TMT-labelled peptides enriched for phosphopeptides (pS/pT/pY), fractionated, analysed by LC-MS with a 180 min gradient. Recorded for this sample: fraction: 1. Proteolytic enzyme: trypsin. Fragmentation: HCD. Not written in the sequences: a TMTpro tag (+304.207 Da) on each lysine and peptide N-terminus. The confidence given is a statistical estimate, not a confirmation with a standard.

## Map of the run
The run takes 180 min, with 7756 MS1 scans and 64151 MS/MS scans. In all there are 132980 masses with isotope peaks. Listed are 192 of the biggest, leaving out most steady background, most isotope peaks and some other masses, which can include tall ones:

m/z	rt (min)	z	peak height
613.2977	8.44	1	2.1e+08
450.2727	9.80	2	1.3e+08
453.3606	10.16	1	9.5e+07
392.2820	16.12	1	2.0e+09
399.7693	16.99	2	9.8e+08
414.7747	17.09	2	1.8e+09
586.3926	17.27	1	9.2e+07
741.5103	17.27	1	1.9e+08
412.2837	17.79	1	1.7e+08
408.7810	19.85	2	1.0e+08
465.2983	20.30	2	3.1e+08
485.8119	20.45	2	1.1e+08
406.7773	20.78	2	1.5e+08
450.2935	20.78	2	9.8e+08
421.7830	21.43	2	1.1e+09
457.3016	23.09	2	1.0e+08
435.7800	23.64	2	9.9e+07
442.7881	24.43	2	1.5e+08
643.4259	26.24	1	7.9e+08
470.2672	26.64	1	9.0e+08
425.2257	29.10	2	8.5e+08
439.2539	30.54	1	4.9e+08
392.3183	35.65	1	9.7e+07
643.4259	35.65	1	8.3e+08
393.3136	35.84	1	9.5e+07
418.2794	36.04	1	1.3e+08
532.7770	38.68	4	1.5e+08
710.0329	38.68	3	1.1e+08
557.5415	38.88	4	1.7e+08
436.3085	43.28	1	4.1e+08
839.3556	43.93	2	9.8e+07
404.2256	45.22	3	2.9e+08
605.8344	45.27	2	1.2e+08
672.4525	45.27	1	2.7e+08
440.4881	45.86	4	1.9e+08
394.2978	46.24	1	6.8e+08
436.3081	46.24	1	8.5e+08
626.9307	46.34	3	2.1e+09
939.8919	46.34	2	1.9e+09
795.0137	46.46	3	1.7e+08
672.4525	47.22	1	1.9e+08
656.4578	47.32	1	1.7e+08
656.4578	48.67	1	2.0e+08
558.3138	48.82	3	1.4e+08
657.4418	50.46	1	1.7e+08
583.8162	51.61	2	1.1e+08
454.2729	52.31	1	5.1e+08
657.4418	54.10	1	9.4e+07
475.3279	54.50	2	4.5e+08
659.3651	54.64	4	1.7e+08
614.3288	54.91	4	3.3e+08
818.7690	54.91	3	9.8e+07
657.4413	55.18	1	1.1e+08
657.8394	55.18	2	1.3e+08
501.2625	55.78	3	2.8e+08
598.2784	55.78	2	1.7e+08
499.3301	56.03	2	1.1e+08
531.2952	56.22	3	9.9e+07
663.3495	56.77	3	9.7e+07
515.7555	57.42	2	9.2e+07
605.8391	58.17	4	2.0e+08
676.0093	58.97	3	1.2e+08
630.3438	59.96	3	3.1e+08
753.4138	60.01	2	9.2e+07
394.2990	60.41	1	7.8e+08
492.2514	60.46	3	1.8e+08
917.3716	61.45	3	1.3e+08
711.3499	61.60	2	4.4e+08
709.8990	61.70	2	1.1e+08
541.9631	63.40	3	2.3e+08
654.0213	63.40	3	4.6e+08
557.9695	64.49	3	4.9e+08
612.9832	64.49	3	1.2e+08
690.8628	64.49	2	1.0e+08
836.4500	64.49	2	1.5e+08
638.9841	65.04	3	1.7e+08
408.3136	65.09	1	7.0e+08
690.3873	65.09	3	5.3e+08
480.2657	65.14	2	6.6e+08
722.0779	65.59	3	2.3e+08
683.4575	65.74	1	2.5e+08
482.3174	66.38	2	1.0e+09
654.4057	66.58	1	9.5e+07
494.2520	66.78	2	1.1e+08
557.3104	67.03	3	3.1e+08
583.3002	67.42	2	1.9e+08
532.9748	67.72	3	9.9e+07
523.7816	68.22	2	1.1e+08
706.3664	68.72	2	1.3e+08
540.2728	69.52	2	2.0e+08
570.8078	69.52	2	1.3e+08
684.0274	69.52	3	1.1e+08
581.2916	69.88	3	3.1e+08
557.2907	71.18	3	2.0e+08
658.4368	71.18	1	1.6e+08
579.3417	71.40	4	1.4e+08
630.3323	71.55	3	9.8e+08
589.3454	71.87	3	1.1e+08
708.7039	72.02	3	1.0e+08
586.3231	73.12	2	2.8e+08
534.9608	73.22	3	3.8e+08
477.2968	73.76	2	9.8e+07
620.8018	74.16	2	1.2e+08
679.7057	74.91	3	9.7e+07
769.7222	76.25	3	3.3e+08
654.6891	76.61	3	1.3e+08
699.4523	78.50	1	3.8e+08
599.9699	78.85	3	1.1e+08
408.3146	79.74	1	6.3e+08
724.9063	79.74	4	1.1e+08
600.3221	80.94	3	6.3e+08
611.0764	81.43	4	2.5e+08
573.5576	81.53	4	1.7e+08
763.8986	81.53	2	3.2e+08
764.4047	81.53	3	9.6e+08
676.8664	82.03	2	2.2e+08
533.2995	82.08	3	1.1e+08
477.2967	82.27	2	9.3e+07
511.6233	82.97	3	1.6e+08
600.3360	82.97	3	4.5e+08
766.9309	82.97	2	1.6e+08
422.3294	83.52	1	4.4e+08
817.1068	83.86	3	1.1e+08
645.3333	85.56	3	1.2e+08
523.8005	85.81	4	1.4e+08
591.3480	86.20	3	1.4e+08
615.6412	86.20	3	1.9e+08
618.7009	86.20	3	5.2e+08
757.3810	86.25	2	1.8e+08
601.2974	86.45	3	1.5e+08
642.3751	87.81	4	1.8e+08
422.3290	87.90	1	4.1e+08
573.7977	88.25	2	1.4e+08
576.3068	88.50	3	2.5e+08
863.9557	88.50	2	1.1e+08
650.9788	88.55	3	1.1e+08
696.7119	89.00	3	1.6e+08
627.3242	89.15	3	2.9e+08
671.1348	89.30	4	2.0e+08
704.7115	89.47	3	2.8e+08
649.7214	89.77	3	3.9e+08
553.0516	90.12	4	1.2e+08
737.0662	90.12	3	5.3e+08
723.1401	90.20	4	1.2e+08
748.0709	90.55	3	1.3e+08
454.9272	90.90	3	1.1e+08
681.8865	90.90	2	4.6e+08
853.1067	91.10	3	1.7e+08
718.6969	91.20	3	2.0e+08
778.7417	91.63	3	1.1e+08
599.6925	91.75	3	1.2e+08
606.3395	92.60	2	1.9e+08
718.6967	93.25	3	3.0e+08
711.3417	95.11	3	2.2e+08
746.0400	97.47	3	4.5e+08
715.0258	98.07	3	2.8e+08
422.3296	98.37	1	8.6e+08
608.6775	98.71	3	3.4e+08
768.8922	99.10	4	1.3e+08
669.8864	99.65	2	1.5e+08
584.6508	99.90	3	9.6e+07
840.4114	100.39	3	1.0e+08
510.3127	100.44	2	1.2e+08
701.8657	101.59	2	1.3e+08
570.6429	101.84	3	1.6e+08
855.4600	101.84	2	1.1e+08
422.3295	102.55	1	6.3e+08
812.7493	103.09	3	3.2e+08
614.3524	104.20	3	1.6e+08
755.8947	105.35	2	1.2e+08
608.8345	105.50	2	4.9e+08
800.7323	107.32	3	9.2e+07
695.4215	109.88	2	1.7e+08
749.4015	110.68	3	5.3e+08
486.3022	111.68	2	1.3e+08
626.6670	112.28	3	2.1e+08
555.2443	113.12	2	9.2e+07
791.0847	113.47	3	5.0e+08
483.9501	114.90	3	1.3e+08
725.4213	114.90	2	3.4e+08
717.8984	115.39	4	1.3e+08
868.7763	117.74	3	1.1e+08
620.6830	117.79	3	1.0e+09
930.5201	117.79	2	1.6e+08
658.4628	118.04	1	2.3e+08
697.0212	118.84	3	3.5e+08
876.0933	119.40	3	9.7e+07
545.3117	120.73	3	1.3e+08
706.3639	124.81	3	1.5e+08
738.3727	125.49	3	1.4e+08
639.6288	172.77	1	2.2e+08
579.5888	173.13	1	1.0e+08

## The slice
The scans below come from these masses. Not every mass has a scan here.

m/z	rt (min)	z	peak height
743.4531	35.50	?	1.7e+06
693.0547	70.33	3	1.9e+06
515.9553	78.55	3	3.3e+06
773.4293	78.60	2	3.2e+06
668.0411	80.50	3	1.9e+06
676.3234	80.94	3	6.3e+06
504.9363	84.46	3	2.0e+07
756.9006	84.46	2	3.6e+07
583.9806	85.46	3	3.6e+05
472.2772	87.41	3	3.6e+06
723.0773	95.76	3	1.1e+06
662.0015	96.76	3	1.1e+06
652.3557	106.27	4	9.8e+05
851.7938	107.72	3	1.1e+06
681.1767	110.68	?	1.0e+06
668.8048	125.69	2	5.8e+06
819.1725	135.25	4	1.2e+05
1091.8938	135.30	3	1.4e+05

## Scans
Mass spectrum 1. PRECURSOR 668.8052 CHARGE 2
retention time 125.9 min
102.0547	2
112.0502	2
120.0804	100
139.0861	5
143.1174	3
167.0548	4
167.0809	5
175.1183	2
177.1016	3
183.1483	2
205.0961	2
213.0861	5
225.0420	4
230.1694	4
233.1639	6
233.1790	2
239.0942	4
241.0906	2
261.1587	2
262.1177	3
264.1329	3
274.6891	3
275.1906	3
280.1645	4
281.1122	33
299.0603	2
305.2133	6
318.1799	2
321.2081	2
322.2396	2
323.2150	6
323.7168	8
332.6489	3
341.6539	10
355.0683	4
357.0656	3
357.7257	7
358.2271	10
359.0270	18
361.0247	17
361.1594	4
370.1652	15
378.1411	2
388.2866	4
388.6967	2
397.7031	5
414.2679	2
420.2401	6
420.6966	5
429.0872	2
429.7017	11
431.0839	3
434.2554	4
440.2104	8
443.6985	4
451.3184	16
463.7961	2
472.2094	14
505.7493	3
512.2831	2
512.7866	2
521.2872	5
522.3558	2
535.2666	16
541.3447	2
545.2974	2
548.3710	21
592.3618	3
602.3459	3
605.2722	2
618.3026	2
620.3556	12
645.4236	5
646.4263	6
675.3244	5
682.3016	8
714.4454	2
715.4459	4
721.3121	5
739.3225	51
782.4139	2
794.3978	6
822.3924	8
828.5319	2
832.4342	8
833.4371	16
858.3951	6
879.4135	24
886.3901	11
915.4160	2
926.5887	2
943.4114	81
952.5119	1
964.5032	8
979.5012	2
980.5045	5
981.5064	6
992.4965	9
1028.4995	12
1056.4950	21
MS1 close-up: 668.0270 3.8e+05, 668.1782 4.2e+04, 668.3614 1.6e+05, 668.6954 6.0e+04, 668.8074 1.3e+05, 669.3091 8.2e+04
Possible sequences:
#1 DDM(ox)GFGLFD [99%]
Identified fragments: [(120.0804, "F immonium"), (177.1016, "internal GF-CO"), (205.0961, "internal GF"), (233.1639, "internal LF-CO"), (261.1587, "internal LF"), (262.1177, "internal GFG"), (281.1122, "y2"), (305.2133, "intact tag"), (318.1799, "internal FGL"), (420.2401, "b1"), (535.2666, "b2"), (618.3026, "b3-CH4SO"), (675.3244, "b4-CH4SO"), (682.3016, "b3"), (721.3121, "b4-H2O"), (739.3225, "b4"), (822.3924, "b5-CH4SO"), (858.3951, "a5"), (879.4135, "b6-CH4SO"), (886.3901, "b5"), (915.4160, "a6"), (943.4114, "b6"), (992.4965, "b7-CH4SO"), (1028.4995, "a7"), (1056.4950, "b7")]

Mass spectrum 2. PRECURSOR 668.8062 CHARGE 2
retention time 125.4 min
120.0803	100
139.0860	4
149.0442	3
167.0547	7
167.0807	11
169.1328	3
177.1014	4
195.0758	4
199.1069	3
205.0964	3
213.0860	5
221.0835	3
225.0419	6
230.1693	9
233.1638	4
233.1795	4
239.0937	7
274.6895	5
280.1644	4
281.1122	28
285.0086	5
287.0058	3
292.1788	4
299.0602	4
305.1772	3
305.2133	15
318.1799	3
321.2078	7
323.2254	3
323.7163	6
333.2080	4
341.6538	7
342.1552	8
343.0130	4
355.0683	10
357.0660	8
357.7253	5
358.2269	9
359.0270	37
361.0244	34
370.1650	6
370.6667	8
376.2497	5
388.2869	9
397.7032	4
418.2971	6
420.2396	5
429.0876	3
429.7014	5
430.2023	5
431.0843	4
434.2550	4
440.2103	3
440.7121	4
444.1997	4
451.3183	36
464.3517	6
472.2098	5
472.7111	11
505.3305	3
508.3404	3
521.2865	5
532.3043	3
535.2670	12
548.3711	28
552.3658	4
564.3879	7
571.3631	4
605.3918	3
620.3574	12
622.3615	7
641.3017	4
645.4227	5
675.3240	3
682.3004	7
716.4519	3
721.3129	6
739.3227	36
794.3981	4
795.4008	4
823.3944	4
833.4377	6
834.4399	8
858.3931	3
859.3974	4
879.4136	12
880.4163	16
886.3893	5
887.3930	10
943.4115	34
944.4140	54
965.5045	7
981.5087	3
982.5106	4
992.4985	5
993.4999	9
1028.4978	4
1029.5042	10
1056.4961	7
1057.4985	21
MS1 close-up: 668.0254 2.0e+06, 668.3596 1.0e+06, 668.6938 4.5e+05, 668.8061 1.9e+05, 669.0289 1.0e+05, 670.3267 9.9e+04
Same precursor as scan 1. The peaks in common include that scan's b1, b2, b3, b4, b5, b6, b7 and y2.
Possible sequences:
#1 DDM(ox)GFGLFD [99%]
Identified fragments: [(120.0803, "F immonium"), (281.1122, "y2"), (305.2133, "intact tag"), (318.1799, "internal FGL"), (420.2396, "b1"), (535.2670, "b2"), (675.3240, "b4-CH4SO"), (682.3004, "b3"), (721.3129, "b4-H2O"), (739.3227, "b4"), (858.3931, "a5"), (879.4136, "b6-CH4SO"), (886.3893, "b5"), (943.4115, "b6"), (992.4985, "b7-CH4SO"), (1028.4978, "a7"), (1056.4961, "b7")]

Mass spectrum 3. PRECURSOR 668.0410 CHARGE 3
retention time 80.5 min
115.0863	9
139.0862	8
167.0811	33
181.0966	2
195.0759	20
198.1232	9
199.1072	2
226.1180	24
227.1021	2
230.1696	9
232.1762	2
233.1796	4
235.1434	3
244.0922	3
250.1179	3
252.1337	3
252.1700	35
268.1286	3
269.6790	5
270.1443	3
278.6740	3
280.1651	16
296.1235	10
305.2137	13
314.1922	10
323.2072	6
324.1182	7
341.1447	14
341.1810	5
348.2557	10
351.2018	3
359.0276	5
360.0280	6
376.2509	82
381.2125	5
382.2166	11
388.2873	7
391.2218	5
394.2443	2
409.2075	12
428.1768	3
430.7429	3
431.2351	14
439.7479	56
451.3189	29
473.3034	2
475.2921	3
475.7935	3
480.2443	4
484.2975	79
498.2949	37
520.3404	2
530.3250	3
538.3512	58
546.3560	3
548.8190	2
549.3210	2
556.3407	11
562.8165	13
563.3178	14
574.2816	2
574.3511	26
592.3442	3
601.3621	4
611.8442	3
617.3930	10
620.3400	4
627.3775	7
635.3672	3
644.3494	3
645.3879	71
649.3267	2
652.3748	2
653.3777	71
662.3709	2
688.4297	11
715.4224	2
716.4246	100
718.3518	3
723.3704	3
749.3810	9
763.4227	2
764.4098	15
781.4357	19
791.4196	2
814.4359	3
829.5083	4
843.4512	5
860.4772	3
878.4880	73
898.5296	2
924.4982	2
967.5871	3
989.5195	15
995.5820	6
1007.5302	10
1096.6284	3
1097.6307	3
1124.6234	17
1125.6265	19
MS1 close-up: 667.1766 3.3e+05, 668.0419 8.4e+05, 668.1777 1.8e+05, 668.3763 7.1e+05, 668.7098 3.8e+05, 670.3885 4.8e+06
Possible sequences:
#1 APTAALS(-h2o)PEPQDSK [90%]
Identified fragments: [(139.0862, "internal S(-h2o)P-CO"), (167.0811, "internal S(-h2o)P"), (181.0966, "internal PT-H2O"), (198.1232, "internal PQ-CO"), (199.1072, "internal PT"), (226.1180, "internal PQ"), (227.1021, "internal PE"), (244.0922, "internal QD"), (252.1337, "internal PTA-H2O"), (269.6790, "y2++"), (270.1443, "internal PTA"), (280.1651, "internal LS(-h2o)P"), (296.1235, "internal S(-h2o)PE"), (305.2137, "intact tag"), (341.1447, "internal PQD"), (341.1810, "internal PTAA"), (348.2557, "a1"), (351.2018, "internal ALS(-h2o)P"), (376.2509, "b1"), (382.2166, "y4-H2O++"), (391.2218, "y4++"), (409.2075, "internal LS(-h2o)PE"), (428.1768, "internal PQDS"), (430.7429, "y5-H2O++"), (431.2351, "y5-NH3++"), (439.7479, "y5++"), (451.3189, "y1"), (473.3034, "b2"), (520.3404, "y2-H2O"), (538.3512, "y2"), (546.3560, "a3"), (556.3407, "b3-H2O"), (574.3511, "b3"), (617.3930, "a4"), (627.3775, "b4-H2O"), (635.3672, "y3-H2O"), (645.3879, "b4"), (653.3777, "y3"), (662.3709, "parent-NH3+++"), (688.4297, "a5"), (716.4246, "b5"), (763.4227, "y4-H2O"), (764.4098, "y4-NH3"), (781.4357, "y4"), (829.5083, "b6"), (860.4772, "y5-H2O"), (878.4880, "y5"), (898.5296, "b7"), (967.5871, "a8"), (989.5195, "y6-H2O"), (995.5820, "b8"), (1007.5302, "y6"), (1096.6284, "a9"), (1097.6307, "a9 13C"), (1124.6234, "b9"), (1125.6265, "b9 13C")]

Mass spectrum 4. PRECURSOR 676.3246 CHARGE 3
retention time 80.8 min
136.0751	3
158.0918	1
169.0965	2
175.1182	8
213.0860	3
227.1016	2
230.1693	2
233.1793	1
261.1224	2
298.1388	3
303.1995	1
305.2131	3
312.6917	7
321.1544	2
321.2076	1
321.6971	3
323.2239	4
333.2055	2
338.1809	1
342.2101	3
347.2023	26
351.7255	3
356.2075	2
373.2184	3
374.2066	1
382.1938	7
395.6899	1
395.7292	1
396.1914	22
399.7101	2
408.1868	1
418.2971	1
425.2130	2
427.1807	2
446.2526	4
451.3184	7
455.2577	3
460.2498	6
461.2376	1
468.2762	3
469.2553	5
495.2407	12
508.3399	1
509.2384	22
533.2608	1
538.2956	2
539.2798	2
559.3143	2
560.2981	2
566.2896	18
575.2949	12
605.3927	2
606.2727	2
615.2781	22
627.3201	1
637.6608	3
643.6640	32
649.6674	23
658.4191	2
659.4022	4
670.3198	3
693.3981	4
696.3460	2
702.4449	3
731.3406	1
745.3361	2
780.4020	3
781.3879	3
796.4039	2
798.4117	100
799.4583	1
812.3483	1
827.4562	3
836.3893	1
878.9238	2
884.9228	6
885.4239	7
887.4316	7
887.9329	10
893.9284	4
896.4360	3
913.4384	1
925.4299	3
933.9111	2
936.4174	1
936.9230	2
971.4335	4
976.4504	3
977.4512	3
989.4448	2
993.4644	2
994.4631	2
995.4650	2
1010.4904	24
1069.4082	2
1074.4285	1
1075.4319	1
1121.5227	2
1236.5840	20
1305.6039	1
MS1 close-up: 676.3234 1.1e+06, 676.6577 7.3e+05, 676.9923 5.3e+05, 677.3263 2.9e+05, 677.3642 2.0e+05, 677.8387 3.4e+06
Possible sequences:
#1 YRS(ph)PEPDPYLSYR [99%]
Identified fragments: [(136.0751, "Y immonium"), (158.0918, "y1-NH3"), (175.1182, "y1"), (213.0860, "internal PD"), (227.1016, "internal PE"), (261.1224, "internal PY"), (305.2131, "intact tag"), (312.6917, "b2++"), (321.1544, "y2-NH3"), (338.1809, "y2"), (347.2023, "b3-H3PO4++"), (374.2066, "internal PYL"), (395.7292, "b4-H3PO4++"), (396.1914, "b3++"), (399.7101, "y6++"), (408.1868, "y3-NH3"), (425.2130, "y3"), (460.2498, "b5-H3PO4++"), (461.2376, "internal PYLS"), (468.2762, "b1"), (509.2384, "b5++"), (538.2956, "y4"), (566.2896, "b7-H3PO4++"), (606.2727, "b7-H2O++"), (615.2781, "b7++"), (643.6640, "parent-H3PO4+++"), (670.3198, "parent-H2O+++"), (693.3981, "b3-H3PO4"), (696.3460, "b9-H3PO4++"), (745.3361, "b9++"), (780.4020, "y6-H2O"), (781.3879, "y6-NH3"), (796.4039, "b11-H3PO4++"), (798.4117, "y6"), (836.3893, "b11-H2O++"), (913.4384, "y7"), (993.4644, "y8-NH3"), (994.4631, "y8-NH3 13C"), (995.4650, "y8-NH3 13C2"), (1010.4904, "y8"), (1121.5227, "y9-H2O"), (1236.5840, "y10"), (1305.6039, "y11-H3PO4")]

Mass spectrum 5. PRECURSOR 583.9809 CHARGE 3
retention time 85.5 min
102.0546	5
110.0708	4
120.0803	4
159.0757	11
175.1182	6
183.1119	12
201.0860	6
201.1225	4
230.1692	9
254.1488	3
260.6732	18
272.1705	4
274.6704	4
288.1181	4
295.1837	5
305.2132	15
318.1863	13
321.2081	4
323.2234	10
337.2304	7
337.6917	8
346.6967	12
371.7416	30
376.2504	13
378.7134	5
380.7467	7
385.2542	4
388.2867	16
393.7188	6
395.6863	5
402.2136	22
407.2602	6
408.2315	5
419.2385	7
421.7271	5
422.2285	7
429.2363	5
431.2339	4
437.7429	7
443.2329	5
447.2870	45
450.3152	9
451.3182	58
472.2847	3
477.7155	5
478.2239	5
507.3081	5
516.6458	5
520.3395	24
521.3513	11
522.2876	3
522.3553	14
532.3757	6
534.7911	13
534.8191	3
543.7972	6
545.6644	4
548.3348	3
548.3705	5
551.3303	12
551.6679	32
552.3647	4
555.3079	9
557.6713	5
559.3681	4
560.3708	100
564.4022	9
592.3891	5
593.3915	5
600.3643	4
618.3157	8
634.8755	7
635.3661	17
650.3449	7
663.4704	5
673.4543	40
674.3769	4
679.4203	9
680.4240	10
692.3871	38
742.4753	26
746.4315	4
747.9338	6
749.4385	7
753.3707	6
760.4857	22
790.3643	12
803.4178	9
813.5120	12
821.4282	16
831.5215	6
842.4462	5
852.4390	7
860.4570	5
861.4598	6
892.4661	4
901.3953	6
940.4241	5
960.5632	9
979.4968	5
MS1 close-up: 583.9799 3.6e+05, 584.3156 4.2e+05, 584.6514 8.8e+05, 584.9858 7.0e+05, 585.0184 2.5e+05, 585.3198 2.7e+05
Possible sequences:
#1 AAIISAEGDS(ph)K [99%]
Identified fragments: [(102.0546, "E immonium"), (159.0757, "internal SA"), (183.1119, "internal IS-H2O"), (201.0860, "internal AE"), (201.1225, "internal IS"), (260.6732, "y2-H3PO4++"), (288.1181, "internal SAE"), (305.2132, "intact tag"), (318.1863, "y3-H3PO4++"), (346.6967, "y4-H3PO4++"), (376.2504, "b1"), (395.6863, "y4++"), (447.2870, "b2"), (451.3182, "y1"), (520.3395, "y2-H3PO4"), (532.3757, "a3"), (560.3708, "b3"), (618.3157, "y2"), (635.3661, "y3-H3PO4"), (673.4543, "b4"), (692.3871, "y4-H3PO4"), (742.4753, "b5-H2O"), (760.4857, "b5"), (790.3643, "y4"), (813.5120, "b6-H2O"), (821.4282, "y5-H3PO4"), (831.5215, "b6"), (892.4661, "y6-H3PO4"), (901.3953, "y5-H2O"), (960.5632, "b7"), (979.4968, "y7-H3PO4")]

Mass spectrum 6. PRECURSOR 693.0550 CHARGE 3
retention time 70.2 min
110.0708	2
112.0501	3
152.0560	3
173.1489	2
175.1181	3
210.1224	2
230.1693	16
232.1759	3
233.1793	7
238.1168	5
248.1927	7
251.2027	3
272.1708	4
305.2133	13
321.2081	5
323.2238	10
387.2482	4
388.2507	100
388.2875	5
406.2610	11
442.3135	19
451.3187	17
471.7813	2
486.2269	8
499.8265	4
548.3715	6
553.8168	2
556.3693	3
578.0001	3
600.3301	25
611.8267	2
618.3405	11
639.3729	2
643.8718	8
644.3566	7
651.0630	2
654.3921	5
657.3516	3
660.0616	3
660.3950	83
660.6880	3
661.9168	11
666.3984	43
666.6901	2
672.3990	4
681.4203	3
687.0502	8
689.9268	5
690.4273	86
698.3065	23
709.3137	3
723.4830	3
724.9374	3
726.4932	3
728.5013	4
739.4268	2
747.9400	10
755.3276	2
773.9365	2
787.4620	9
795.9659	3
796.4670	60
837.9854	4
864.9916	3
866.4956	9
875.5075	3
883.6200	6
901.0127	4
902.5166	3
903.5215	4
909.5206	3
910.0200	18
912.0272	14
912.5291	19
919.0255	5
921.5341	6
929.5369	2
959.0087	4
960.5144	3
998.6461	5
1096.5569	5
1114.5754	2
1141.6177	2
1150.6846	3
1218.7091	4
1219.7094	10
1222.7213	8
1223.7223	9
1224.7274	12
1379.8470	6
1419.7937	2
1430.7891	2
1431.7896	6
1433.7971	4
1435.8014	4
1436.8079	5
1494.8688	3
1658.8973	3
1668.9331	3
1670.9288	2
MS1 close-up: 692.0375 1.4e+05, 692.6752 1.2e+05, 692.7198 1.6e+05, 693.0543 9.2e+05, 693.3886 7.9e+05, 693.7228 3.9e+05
Possible sequences:
#1 T(ph)PN(deam)GPNIDKK [90%]
Identified fragments: [(305.2133, "intact tag"), (442.3135, "y2++"), (451.3187, "y1"), (486.2269, "b1"), (499.8265, "y3++"), (556.3693, "y4++"), (600.3301, "b3-H3PO4"), (657.3516, "b4-H3PO4"), (660.3950, "parent-H3PO4+++"), (661.9168, "y6++"), (681.4203, "y7-H2O++"), (687.0502, "parent-H2O+++"), (690.4273, "y7++"), (698.3065, "b3"), (739.4268, "y8-NH3++"), (747.9400, "y8++"), (755.3276, "b4"), (787.4620, "y9-H2O++"), (796.4670, "y9++"), (883.6200, "y2"), (998.6461, "y3"), (1096.5569, "b8-H3PO4"), (1379.8470, "y7"), (1494.8688, "y8")]

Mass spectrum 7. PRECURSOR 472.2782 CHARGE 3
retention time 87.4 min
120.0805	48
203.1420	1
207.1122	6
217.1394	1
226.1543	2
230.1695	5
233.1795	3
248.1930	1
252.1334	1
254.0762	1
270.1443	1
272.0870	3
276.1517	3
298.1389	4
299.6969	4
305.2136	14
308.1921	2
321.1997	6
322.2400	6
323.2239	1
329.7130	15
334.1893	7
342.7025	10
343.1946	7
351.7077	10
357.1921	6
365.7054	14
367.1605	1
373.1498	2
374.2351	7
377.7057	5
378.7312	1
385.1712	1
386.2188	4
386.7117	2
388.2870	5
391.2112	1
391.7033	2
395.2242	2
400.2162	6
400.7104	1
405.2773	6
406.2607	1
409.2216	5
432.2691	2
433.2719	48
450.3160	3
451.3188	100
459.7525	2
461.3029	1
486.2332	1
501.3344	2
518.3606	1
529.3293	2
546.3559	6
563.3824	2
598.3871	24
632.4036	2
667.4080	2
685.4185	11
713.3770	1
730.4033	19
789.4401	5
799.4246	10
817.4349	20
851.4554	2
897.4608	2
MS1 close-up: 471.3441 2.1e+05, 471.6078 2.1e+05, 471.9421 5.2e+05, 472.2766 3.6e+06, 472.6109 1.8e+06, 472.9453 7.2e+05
Possible sequences:
#1 QLS(-h2o)DSFK [90%]
Identified fragments: [(120.0805, "F immonium"), (254.0762, "internal S(-h2o)DS-H2O"), (272.0870, "internal S(-h2o)DS"), (298.1389, "internal LS(-h2o)D"), (299.6969, "y2++"), (305.2136, "intact tag"), (385.1712, "internal LS(-h2o)DS"), (405.2773, "a1"), (433.2719, "b1"), (451.3188, "y1"), (518.3606, "a2"), (529.3293, "b2-NH3"), (546.3559, "b2"), (598.3871, "y2"), (667.4080, "y3-H2O"), (685.4185, "y3"), (713.3770, "b4-NH3"), (730.4033, "b4"), (789.4401, "a5"), (799.4246, "b5-H2O"), (817.4349, "b5"), (851.4554, "y5-H2O")]

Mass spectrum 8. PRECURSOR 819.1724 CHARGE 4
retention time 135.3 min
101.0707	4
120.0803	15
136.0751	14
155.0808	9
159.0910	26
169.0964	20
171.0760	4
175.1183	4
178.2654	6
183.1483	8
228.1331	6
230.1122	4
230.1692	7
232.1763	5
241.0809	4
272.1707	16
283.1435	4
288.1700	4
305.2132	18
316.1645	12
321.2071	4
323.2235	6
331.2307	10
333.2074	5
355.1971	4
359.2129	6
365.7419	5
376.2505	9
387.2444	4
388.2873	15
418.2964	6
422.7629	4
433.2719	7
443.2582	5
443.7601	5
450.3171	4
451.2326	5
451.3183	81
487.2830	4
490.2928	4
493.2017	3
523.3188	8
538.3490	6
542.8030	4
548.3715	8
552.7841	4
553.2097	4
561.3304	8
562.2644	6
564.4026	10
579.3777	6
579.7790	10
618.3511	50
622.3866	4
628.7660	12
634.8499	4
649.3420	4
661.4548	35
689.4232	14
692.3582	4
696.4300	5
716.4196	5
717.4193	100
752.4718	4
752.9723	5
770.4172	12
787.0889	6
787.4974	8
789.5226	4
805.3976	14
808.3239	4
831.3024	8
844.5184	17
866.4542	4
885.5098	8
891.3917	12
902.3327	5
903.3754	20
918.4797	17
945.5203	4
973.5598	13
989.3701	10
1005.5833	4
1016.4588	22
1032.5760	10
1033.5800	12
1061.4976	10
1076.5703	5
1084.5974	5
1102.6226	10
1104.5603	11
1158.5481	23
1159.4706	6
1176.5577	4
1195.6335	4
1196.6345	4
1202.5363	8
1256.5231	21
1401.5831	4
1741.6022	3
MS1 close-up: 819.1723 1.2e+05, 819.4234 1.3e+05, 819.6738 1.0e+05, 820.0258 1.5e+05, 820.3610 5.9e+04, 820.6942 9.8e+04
Possible sequences:
#1 AGGAGVPAFYTSTGYGTLVQEGGS(ph)PIK [99%]
Identified fragments: [(101.0707, "Q immonium"), (120.0803, "F immonium"), (136.0751, "Y immonium"), (169.0964, "internal PA"), (228.1331, "internal VQ"), (305.2132, "intact tag"), (316.1645, "internal PAF"), (331.2307, "y3++"), (365.7419, "y4-H3PO4++"), (376.2505, "b1"), (422.7629, "y6-H3PO4++"), (433.2719, "b2"), (451.3183, "y1"), (487.2830, "y7-H3PO4++"), (490.2928, "b3"), (561.3304, "b4"), (564.4026, "y2"), (618.3511, "b5"), (661.4548, "y3"), (689.4232, "a6"), (717.4193, "b6"), (787.4974, "y5-H3PO4"), (844.5184, "y6-H3PO4"), (885.5098, "b8"), (973.5598, "y7-H3PO4"), (1032.5760, "b9"), (1033.5800, "b9 13C"), (1195.6335, "b10"), (1196.6345, "b10 13C")]

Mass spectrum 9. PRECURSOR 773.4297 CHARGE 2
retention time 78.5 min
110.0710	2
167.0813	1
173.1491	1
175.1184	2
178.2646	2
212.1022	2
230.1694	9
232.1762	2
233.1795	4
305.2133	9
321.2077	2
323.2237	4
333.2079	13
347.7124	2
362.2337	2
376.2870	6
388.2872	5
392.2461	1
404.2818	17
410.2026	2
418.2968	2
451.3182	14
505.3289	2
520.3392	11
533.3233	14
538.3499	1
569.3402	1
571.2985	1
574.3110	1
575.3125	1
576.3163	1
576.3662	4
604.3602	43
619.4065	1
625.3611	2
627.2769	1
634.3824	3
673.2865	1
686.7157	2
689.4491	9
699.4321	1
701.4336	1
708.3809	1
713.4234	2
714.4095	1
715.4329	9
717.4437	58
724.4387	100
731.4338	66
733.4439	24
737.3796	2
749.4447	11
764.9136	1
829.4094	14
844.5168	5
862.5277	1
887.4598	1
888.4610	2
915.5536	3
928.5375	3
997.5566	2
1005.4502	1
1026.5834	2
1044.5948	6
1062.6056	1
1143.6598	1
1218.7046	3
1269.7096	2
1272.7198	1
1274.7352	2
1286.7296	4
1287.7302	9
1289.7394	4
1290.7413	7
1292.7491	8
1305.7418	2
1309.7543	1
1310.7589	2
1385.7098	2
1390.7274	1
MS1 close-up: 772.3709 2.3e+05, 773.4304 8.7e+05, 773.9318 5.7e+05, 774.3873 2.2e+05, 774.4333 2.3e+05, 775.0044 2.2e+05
Possible sequences:
#1 VEAIPNS(ph)K [99%]
Identified fragments: [(212.1022, "internal PN"), (305.2133, "intact tag"), (376.2870, "a1"), (404.2818, "b1"), (451.3182, "y1"), (505.3289, "a2"), (520.3392, "y2-H3PO4"), (533.3233, "b2"), (576.3662, "a3"), (604.3602, "b3"), (634.3824, "y3-H3PO4"), (689.4491, "a4"), (699.4321, "b4-H2O"), (717.4437, "b4"), (724.4387, "parent-H3PO4++"), (731.4338, "y4-H3PO4"), (764.9136, "parent-NH3++"), (829.4094, "y4"), (844.5168, "y5-H3PO4"), (915.5536, "y6-H3PO4"), (928.5375, "b6"), (997.5566, "b7-H3PO4"), (1044.5948, "y7-H3PO4")]

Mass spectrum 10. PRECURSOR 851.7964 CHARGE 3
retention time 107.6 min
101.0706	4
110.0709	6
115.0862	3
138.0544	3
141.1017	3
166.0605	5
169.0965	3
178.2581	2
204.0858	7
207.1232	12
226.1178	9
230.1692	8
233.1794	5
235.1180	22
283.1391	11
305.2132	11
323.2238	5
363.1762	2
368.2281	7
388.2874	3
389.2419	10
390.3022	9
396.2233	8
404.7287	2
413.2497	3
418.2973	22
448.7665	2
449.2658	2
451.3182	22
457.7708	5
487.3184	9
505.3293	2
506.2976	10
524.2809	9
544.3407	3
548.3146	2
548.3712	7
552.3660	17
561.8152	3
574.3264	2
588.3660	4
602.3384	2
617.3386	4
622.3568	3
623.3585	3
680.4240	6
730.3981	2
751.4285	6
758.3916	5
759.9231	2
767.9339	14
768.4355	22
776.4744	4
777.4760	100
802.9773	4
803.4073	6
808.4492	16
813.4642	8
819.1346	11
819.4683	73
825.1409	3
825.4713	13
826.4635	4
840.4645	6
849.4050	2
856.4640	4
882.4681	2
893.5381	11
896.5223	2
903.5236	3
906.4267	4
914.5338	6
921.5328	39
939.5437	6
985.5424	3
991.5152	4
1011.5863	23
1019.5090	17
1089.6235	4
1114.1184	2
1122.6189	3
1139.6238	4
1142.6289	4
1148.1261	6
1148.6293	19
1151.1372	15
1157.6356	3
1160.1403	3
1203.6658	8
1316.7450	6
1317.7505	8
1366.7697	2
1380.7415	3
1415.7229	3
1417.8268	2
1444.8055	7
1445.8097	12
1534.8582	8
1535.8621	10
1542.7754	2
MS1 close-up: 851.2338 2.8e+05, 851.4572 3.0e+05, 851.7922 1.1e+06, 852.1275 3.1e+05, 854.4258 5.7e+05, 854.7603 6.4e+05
Possible sequences:
#1 IST(ph)YGLPAGGIQPHPQTK [75%]
#2 IS(ph)TYGLPAGGIQPHPQTK [20%]
The site of the modification is ambiguous.
Identified fragments (top candidate): [(101.0706, "Q immonium"), (110.0709, "H immonium"), (141.1017, "internal PA-CO"), (169.0965, "internal PA"), (207.1232, "internal PH-CO"), (226.1178, "internal QP"), (235.1180, "internal PH"), (283.1391, "internal PAGG"), (305.2132, "intact tag"), (363.1762, "internal QPH"), (389.2419, "y4++"), (390.3022, "a1"), (396.2233, "internal GIQP"), (418.2973, "b1"), (448.7665, "y5-H2O++"), (449.2658, "y5-H2O++ 13C"), (451.3182, "y1"), (457.7708, "y5++"), (487.3184, "b2-H2O"), (505.3293, "b2"), (506.2976, "y6++"), (524.2809, "internal PAGGIQ"), (552.3660, "y2"), (561.8152, "y7-NH3++"), (588.3660, "b3-H3PO4"), (680.4240, "y3"), (751.4285, "b4-H3PO4"), (767.9339, "y12++"), (768.4355, "y12++ 13C"), (777.4760, "y4"), (808.4492, "b5-H3PO4"), (819.1346, "parent-H3PO4+++"), (849.4050, "b4"), (896.5223, "y5-H2O"), (906.4267, "b5"), (914.5338, "y5"), (921.5328, "b6-H3PO4"), (991.5152, "a6"), (1011.5863, "y6"), (1019.5090, "b6"), (1089.6235, "b8-H3PO4"), (1122.6189, "y7-NH3"), (1203.6658, "b10-H3PO4"), (1316.7450, "b11-H3PO4"), (1317.7505, "b11-H3PO4 13C"), (1366.7697, "y10"), (1444.8055, "b12-H3PO4"), (1445.8097, "b12-H3PO4 13C"), (1534.8582, "y12"), (1535.8621, "y12 13C"), (1542.7754, "b12")]

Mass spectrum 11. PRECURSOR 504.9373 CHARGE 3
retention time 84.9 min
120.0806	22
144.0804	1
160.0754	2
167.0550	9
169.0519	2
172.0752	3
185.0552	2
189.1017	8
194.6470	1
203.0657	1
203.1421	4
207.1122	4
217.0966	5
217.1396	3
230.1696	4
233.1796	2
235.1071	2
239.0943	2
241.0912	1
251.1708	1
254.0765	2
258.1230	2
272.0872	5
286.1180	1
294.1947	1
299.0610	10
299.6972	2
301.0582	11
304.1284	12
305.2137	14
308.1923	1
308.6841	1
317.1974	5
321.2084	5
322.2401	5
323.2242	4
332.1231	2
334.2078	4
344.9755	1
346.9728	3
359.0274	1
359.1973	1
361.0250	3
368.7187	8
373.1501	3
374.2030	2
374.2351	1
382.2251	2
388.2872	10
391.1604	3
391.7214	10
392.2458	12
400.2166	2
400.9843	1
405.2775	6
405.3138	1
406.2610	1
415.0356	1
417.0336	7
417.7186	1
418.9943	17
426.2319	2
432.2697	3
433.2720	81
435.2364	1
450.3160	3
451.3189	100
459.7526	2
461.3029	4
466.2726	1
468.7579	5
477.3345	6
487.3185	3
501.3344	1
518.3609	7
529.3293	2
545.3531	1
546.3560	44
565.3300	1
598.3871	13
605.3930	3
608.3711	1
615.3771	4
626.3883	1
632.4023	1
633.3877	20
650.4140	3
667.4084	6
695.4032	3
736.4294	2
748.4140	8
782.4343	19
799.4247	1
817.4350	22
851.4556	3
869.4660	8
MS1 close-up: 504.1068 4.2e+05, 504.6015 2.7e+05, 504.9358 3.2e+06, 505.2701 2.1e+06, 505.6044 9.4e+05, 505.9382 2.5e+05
Against scan 7, this peptide measures about 97.98 Da heavier. The peaks in common include scan 7's b1, b2, y1, y2 and y2++.
Possible sequences:
#1 QLSDS(ph)FK [99%]
Identified fragments: [(120.0806, "F immonium"), (185.0552, "internal SD-H2O"), (203.0657, "internal SD"), (299.6972, "y2++"), (305.2137, "intact tag"), (334.2078, "y3-H3PO4++"), (391.7214, "y4-H3PO4++"), (405.2775, "a1"), (433.2720, "b1"), (435.2364, "y5-H3PO4++"), (451.3189, "y1"), (518.3609, "a2"), (529.3293, "b2-NH3"), (546.3560, "b2"), (598.3871, "y2"), (605.3930, "a3"), (615.3771, "b3-H2O"), (633.3877, "b3"), (667.4084, "y3-H3PO4"), (748.4140, "b4"), (782.4343, "y4-H3PO4"), (817.4350, "b5-H3PO4"), (869.4660, "y5-H3PO4")]

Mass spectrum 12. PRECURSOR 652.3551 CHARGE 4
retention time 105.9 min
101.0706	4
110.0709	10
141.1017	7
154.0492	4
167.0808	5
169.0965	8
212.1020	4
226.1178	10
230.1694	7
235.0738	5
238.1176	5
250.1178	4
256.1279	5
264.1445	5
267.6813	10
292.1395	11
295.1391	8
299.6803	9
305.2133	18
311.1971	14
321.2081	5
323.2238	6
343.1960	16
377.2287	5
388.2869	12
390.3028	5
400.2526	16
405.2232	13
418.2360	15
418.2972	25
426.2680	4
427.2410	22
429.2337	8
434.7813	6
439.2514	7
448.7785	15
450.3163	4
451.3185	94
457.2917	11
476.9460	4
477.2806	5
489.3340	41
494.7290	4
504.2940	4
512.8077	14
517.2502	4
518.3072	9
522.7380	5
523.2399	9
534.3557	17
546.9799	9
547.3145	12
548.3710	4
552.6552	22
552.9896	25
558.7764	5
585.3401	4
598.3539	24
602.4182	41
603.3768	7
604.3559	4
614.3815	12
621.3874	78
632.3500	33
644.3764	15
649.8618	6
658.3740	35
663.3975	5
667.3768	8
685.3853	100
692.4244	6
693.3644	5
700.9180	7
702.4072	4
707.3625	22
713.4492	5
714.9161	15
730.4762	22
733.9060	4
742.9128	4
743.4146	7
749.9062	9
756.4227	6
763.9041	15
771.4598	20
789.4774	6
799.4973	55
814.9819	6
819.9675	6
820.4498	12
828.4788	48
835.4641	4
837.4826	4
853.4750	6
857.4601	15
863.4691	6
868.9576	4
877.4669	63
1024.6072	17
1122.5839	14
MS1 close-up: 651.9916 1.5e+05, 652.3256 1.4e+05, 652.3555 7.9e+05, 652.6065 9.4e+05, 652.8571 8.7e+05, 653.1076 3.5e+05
Possible sequences:
#1 IALQS(ph)PQPGHIINPASM(ox)K [99%]
Identified fragments: [(101.0706, "Q immonium"), (110.0709, "H immonium"), (141.1017, "internal PA-CO"), (169.0965, "internal PA"), (212.1020, "internal NP"), (226.1178, "internal PQ"), (235.0738, "internal SM(ox)"), (238.1176, "internal PAS-H2O"), (256.1279, "internal PAS"), (267.6813, "y2-CH4SO++"), (292.1395, "internal PGH"), (299.6803, "y2++"), (305.2133, "intact tag"), (311.1971, "y3-CH4SO++"), (343.1960, "y3++"), (390.3028, "a1"), (405.2232, "internal PGHI"), (418.2360, "y5-H2O++"), (418.2972, "b1"), (427.2410, "y5++"), (451.3185, "y1"), (489.3340, "b2"), (517.2502, "internal PQPGH"), (518.3072, "internal PGHII"), (534.3557, "y2-CH4SO"), (598.3539, "y2"), (602.4182, "b3"), (621.3874, "y3-CH4SO"), (632.3500, "internal PGHIIN"), (658.3740, "b10-H3PO4++"), (667.3768, "y3-H2O"), (685.3853, "y3"), (692.4244, "y4-CH4SO"), (707.3625, "b10++"), (713.4492, "b4-NH3"), (714.9161, "b11-H3PO4++"), (730.4762, "b4"), (733.9060, "y11-H2O++"), (742.9128, "y11++"), (743.4146, "y11++ 13C"), (756.4227, "y4"), (763.9041, "b11++"), (771.4598, "b12-H3PO4++"), (789.4774, "y5-CH4SO"), (799.4973, "b5-H3PO4"), (820.4498, "b12++"), (828.4788, "b13-H3PO4++"), (835.4641, "y5-H2O"), (853.4750, "y5"), (868.9576, "b13-NH3++"), (877.4669, "b13++"), (1024.6072, "b7-H3PO4"), (1122.5839, "b7")]

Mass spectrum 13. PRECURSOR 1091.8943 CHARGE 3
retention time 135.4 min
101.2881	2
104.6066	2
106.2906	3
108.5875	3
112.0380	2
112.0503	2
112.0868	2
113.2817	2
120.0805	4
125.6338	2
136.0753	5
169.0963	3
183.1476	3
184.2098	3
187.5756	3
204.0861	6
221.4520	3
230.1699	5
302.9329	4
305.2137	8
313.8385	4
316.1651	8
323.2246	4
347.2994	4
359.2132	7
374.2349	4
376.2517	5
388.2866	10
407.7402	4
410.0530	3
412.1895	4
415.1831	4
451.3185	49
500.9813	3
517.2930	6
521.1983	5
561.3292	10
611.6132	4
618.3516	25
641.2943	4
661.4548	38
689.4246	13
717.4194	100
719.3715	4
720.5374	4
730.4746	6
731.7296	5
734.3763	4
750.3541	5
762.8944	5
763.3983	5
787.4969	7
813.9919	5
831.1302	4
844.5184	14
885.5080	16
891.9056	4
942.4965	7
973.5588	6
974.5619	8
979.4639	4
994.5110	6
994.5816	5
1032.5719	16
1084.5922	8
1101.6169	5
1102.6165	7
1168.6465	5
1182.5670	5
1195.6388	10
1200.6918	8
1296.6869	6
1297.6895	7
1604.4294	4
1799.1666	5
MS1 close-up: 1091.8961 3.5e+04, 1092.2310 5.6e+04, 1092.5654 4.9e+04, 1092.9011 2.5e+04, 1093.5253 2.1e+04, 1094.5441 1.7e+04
The same neutral mass as scan 8, at another charge and at about the same time. The peaks in common include that scan's b4, b5, b6, b8, b9, b10, y1 and y3.
Possible sequences:
#1 AGGAGVPAFYTSTGYGTLVQEGGS(ph)PIK [99%]
Identified fragments: [(120.0805, "F immonium"), (136.0753, "Y immonium"), (169.0963, "internal PA"), (305.2137, "intact tag"), (316.1651, "internal PAF"), (376.2517, "b1"), (451.3185, "y1"), (561.3292, "b4"), (618.3516, "b5"), (661.4548, "y3"), (689.4246, "a6"), (717.4194, "b6"), (730.4746, "y4-H3PO4"), (787.4969, "y5-H3PO4"), (844.5184, "y6-H3PO4"), (885.5080, "b8"), (942.4965, "y6"), (973.5588, "y7-H3PO4"), (974.5619, "y7-H3PO4 13C"), (1032.5719, "b9"), (1101.6169, "y8-H3PO4"), (1102.6165, "y8-H3PO4 13C"), (1182.5670, "y8-NH3"), (1195.6388, "b10"), (1200.6918, "y9-H3PO4"), (1296.6869, "b11"), (1297.6895, "b11 13C")]

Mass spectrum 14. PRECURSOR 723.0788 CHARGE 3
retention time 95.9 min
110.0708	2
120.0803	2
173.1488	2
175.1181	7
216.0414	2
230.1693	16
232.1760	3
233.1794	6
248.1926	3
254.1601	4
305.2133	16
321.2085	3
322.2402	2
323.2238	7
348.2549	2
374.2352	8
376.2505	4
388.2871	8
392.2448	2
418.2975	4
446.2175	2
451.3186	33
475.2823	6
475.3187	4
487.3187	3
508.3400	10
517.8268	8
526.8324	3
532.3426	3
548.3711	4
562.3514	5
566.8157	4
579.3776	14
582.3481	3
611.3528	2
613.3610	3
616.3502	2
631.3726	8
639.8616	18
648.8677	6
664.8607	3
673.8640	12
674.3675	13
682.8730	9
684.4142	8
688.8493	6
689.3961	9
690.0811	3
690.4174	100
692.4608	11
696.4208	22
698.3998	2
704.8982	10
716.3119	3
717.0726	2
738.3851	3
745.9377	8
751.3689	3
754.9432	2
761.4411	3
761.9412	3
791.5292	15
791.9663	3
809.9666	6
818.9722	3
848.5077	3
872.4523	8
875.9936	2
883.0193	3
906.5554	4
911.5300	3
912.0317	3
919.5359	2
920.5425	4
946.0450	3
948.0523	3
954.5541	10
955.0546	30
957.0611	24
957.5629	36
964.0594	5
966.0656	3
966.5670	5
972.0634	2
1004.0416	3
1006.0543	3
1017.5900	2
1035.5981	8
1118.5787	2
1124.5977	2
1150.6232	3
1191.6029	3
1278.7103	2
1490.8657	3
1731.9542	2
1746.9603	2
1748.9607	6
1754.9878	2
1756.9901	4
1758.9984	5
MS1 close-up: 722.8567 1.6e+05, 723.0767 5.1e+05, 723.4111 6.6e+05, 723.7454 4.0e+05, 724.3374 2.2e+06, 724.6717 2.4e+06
Possible sequences:
#1 S(ph)LKDEDVLQK [98%]
Identified fragments: [(305.2133, "intact tag"), (451.3186, "y1"), (487.3187, "b2-H3PO4"), (517.8268, "b4-H3PO4++"), (562.3514, "y2-NH3"), (566.8157, "b4++"), (579.3776, "y2"), (582.3481, "b5-H3PO4++"), (639.8616, "b6-H3PO4++"), (688.8493, "b6++"), (689.3961, "b7-H3PO4++"), (690.4174, "parent-H3PO4+++"), (692.4608, "y3"), (717.0726, "parent-H2O+++"), (738.3851, "b7++"), (745.9377, "b8-H3PO4++"), (791.5292, "y4"), (791.9663, "y8++"), (809.9666, "b9-H3PO4++"), (848.5077, "y9++"), (906.5554, "y5"), (1017.5900, "b3"), (1035.5981, "y6"), (1150.6232, "y7"), (1278.7103, "b6-H3PO4"), (1490.8657, "b8-H3PO4")]

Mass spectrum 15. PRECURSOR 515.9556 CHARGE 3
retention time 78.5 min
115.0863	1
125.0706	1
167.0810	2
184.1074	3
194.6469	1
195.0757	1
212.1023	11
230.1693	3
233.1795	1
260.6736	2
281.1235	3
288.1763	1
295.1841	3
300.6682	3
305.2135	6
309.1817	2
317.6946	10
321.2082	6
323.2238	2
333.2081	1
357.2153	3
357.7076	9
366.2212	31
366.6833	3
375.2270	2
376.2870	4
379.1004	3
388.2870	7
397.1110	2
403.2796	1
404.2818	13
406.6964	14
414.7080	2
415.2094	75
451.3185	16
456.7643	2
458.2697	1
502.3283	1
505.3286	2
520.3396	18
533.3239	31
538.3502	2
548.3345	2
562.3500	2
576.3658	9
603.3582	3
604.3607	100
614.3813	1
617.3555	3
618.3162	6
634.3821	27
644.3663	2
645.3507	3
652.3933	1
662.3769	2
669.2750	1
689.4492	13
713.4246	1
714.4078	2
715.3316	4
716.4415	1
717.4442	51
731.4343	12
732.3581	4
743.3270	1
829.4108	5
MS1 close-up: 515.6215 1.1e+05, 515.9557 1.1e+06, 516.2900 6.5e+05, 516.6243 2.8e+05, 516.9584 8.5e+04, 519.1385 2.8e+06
The same neutral mass as scan 9, in a different charge state and at about the same time. Recurring here: that scan's b1, b2, b3, b4, y1 and y4.
Possible sequences:
#1 VEAIPNS(ph)K [99%]
Identified fragments: [(184.1074, "internal PN-CO"), (212.1023, "internal PN"), (260.6736, "y2-H3PO4++"), (305.2135, "intact tag"), (317.6946, "y3-H3PO4++"), (366.2212, "y4-H3PO4++"), (366.6833, "y3++"), (376.2870, "a1"), (379.1004, "internal PNS(ph)"), (404.2818, "b1"), (406.6964, "y4-NH3++"), (415.2094, "y4++"), (451.3185, "y1"), (505.3286, "a2"), (520.3396, "y2-H3PO4"), (533.3239, "b2"), (576.3658, "a3"), (604.3607, "b3"), (618.3162, "y2"), (634.3821, "y3-H3PO4"), (689.4492, "a4"), (715.3316, "y3-NH3"), (717.4442, "b4"), (731.4343, "y4-H3PO4"), (732.3581, "y3"), (829.4108, "y4")]

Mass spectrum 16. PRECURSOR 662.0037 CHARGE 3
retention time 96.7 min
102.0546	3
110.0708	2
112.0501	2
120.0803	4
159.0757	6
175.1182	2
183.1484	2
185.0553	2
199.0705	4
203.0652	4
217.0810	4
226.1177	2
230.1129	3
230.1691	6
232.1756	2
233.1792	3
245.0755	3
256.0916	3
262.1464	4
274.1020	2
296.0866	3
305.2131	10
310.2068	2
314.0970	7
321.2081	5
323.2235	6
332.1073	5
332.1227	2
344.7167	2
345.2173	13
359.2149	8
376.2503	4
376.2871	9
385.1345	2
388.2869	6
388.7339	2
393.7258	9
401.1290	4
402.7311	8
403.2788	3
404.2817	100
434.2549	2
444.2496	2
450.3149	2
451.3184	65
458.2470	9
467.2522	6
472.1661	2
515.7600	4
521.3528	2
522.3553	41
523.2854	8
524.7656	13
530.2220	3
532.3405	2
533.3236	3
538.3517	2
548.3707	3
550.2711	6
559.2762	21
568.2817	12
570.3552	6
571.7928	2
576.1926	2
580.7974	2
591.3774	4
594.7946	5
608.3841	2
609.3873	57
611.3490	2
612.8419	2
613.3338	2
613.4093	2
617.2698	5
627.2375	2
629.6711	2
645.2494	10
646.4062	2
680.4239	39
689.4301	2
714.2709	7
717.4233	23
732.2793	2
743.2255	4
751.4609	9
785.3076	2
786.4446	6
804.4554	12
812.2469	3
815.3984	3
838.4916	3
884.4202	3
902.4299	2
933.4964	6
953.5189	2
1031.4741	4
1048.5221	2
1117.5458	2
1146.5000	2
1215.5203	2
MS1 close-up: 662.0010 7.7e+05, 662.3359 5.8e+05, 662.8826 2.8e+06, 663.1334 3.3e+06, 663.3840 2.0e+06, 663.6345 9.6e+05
Possible sequences:
#1 VPS(ph)FSEDSAASAK [99%]
Identified fragments: [(102.0546, "E immonium"), (120.0803, "F immonium"), (159.0757, "internal SA"), (185.0553, "internal DS-H2O"), (199.0705, "internal SE-H2O"), (203.0652, "internal DS"), (217.0810, "internal SE"), (230.1129, "internal SAA"), (245.0755, "internal ED"), (256.0916, "internal DSA-H2O"), (274.1020, "internal DSA"), (305.2131, "intact tag"), (314.0970, "internal SED-H2O"), (332.1073, "internal SED"), (376.2871, "a1"), (404.2817, "b1"), (451.3184, "y1"), (522.3553, "y2"), (570.3552, "b3-H3PO4"), (591.3774, "y3-H2O"), (609.3873, "y3"), (680.4239, "y4"), (717.4233, "b4-H3PO4"), (743.2255, "internal PS(ph)FSED"), (751.4609, "y5"), (804.4554, "b5-H3PO4"), (815.3984, "b4"), (838.4916, "y6"), (884.4202, "b5-H2O"), (902.4299, "b5"), (933.4964, "b6-H3PO4"), (953.5189, "y7"), (1031.4741, "b6"), (1048.5221, "b7-H3PO4"), (1146.5000, "b7"), (1215.5203, "b8-H2O")]

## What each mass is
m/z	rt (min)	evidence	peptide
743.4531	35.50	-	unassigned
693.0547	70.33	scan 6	T(ph)PN(deam)GPNIDKK
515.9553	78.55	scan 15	VEAIPNS(ph)K
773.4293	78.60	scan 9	VEAIPNS(ph)K
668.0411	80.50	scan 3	APTAALS(-h2o)PEPQDSK
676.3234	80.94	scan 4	YRS(ph)PEPDPYLSYR
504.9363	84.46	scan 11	QLSDS(ph)FK
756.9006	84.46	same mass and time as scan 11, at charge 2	QLSDS(ph)FK
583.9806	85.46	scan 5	AAIISAEGDS(ph)K
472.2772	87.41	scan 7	QLS(-h2o)DSFK
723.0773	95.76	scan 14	S(ph)LKDEDVLQK
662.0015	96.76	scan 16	VPS(ph)FSEDSAASAK
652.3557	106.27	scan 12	IALQS(ph)PQPGHIINPASM(ox)K
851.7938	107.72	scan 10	IST(ph)YGLPAGGIQPHPQTK (site uncertain)
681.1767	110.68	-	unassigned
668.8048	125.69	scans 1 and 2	DDM(ox)GFGLFD
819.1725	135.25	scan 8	AGGAGVPAFYTSTGYGTLVQEGGS(ph)PIK
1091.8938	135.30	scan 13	AGGAGVPAFYTSTGYGTLVQEGGS(ph)PIK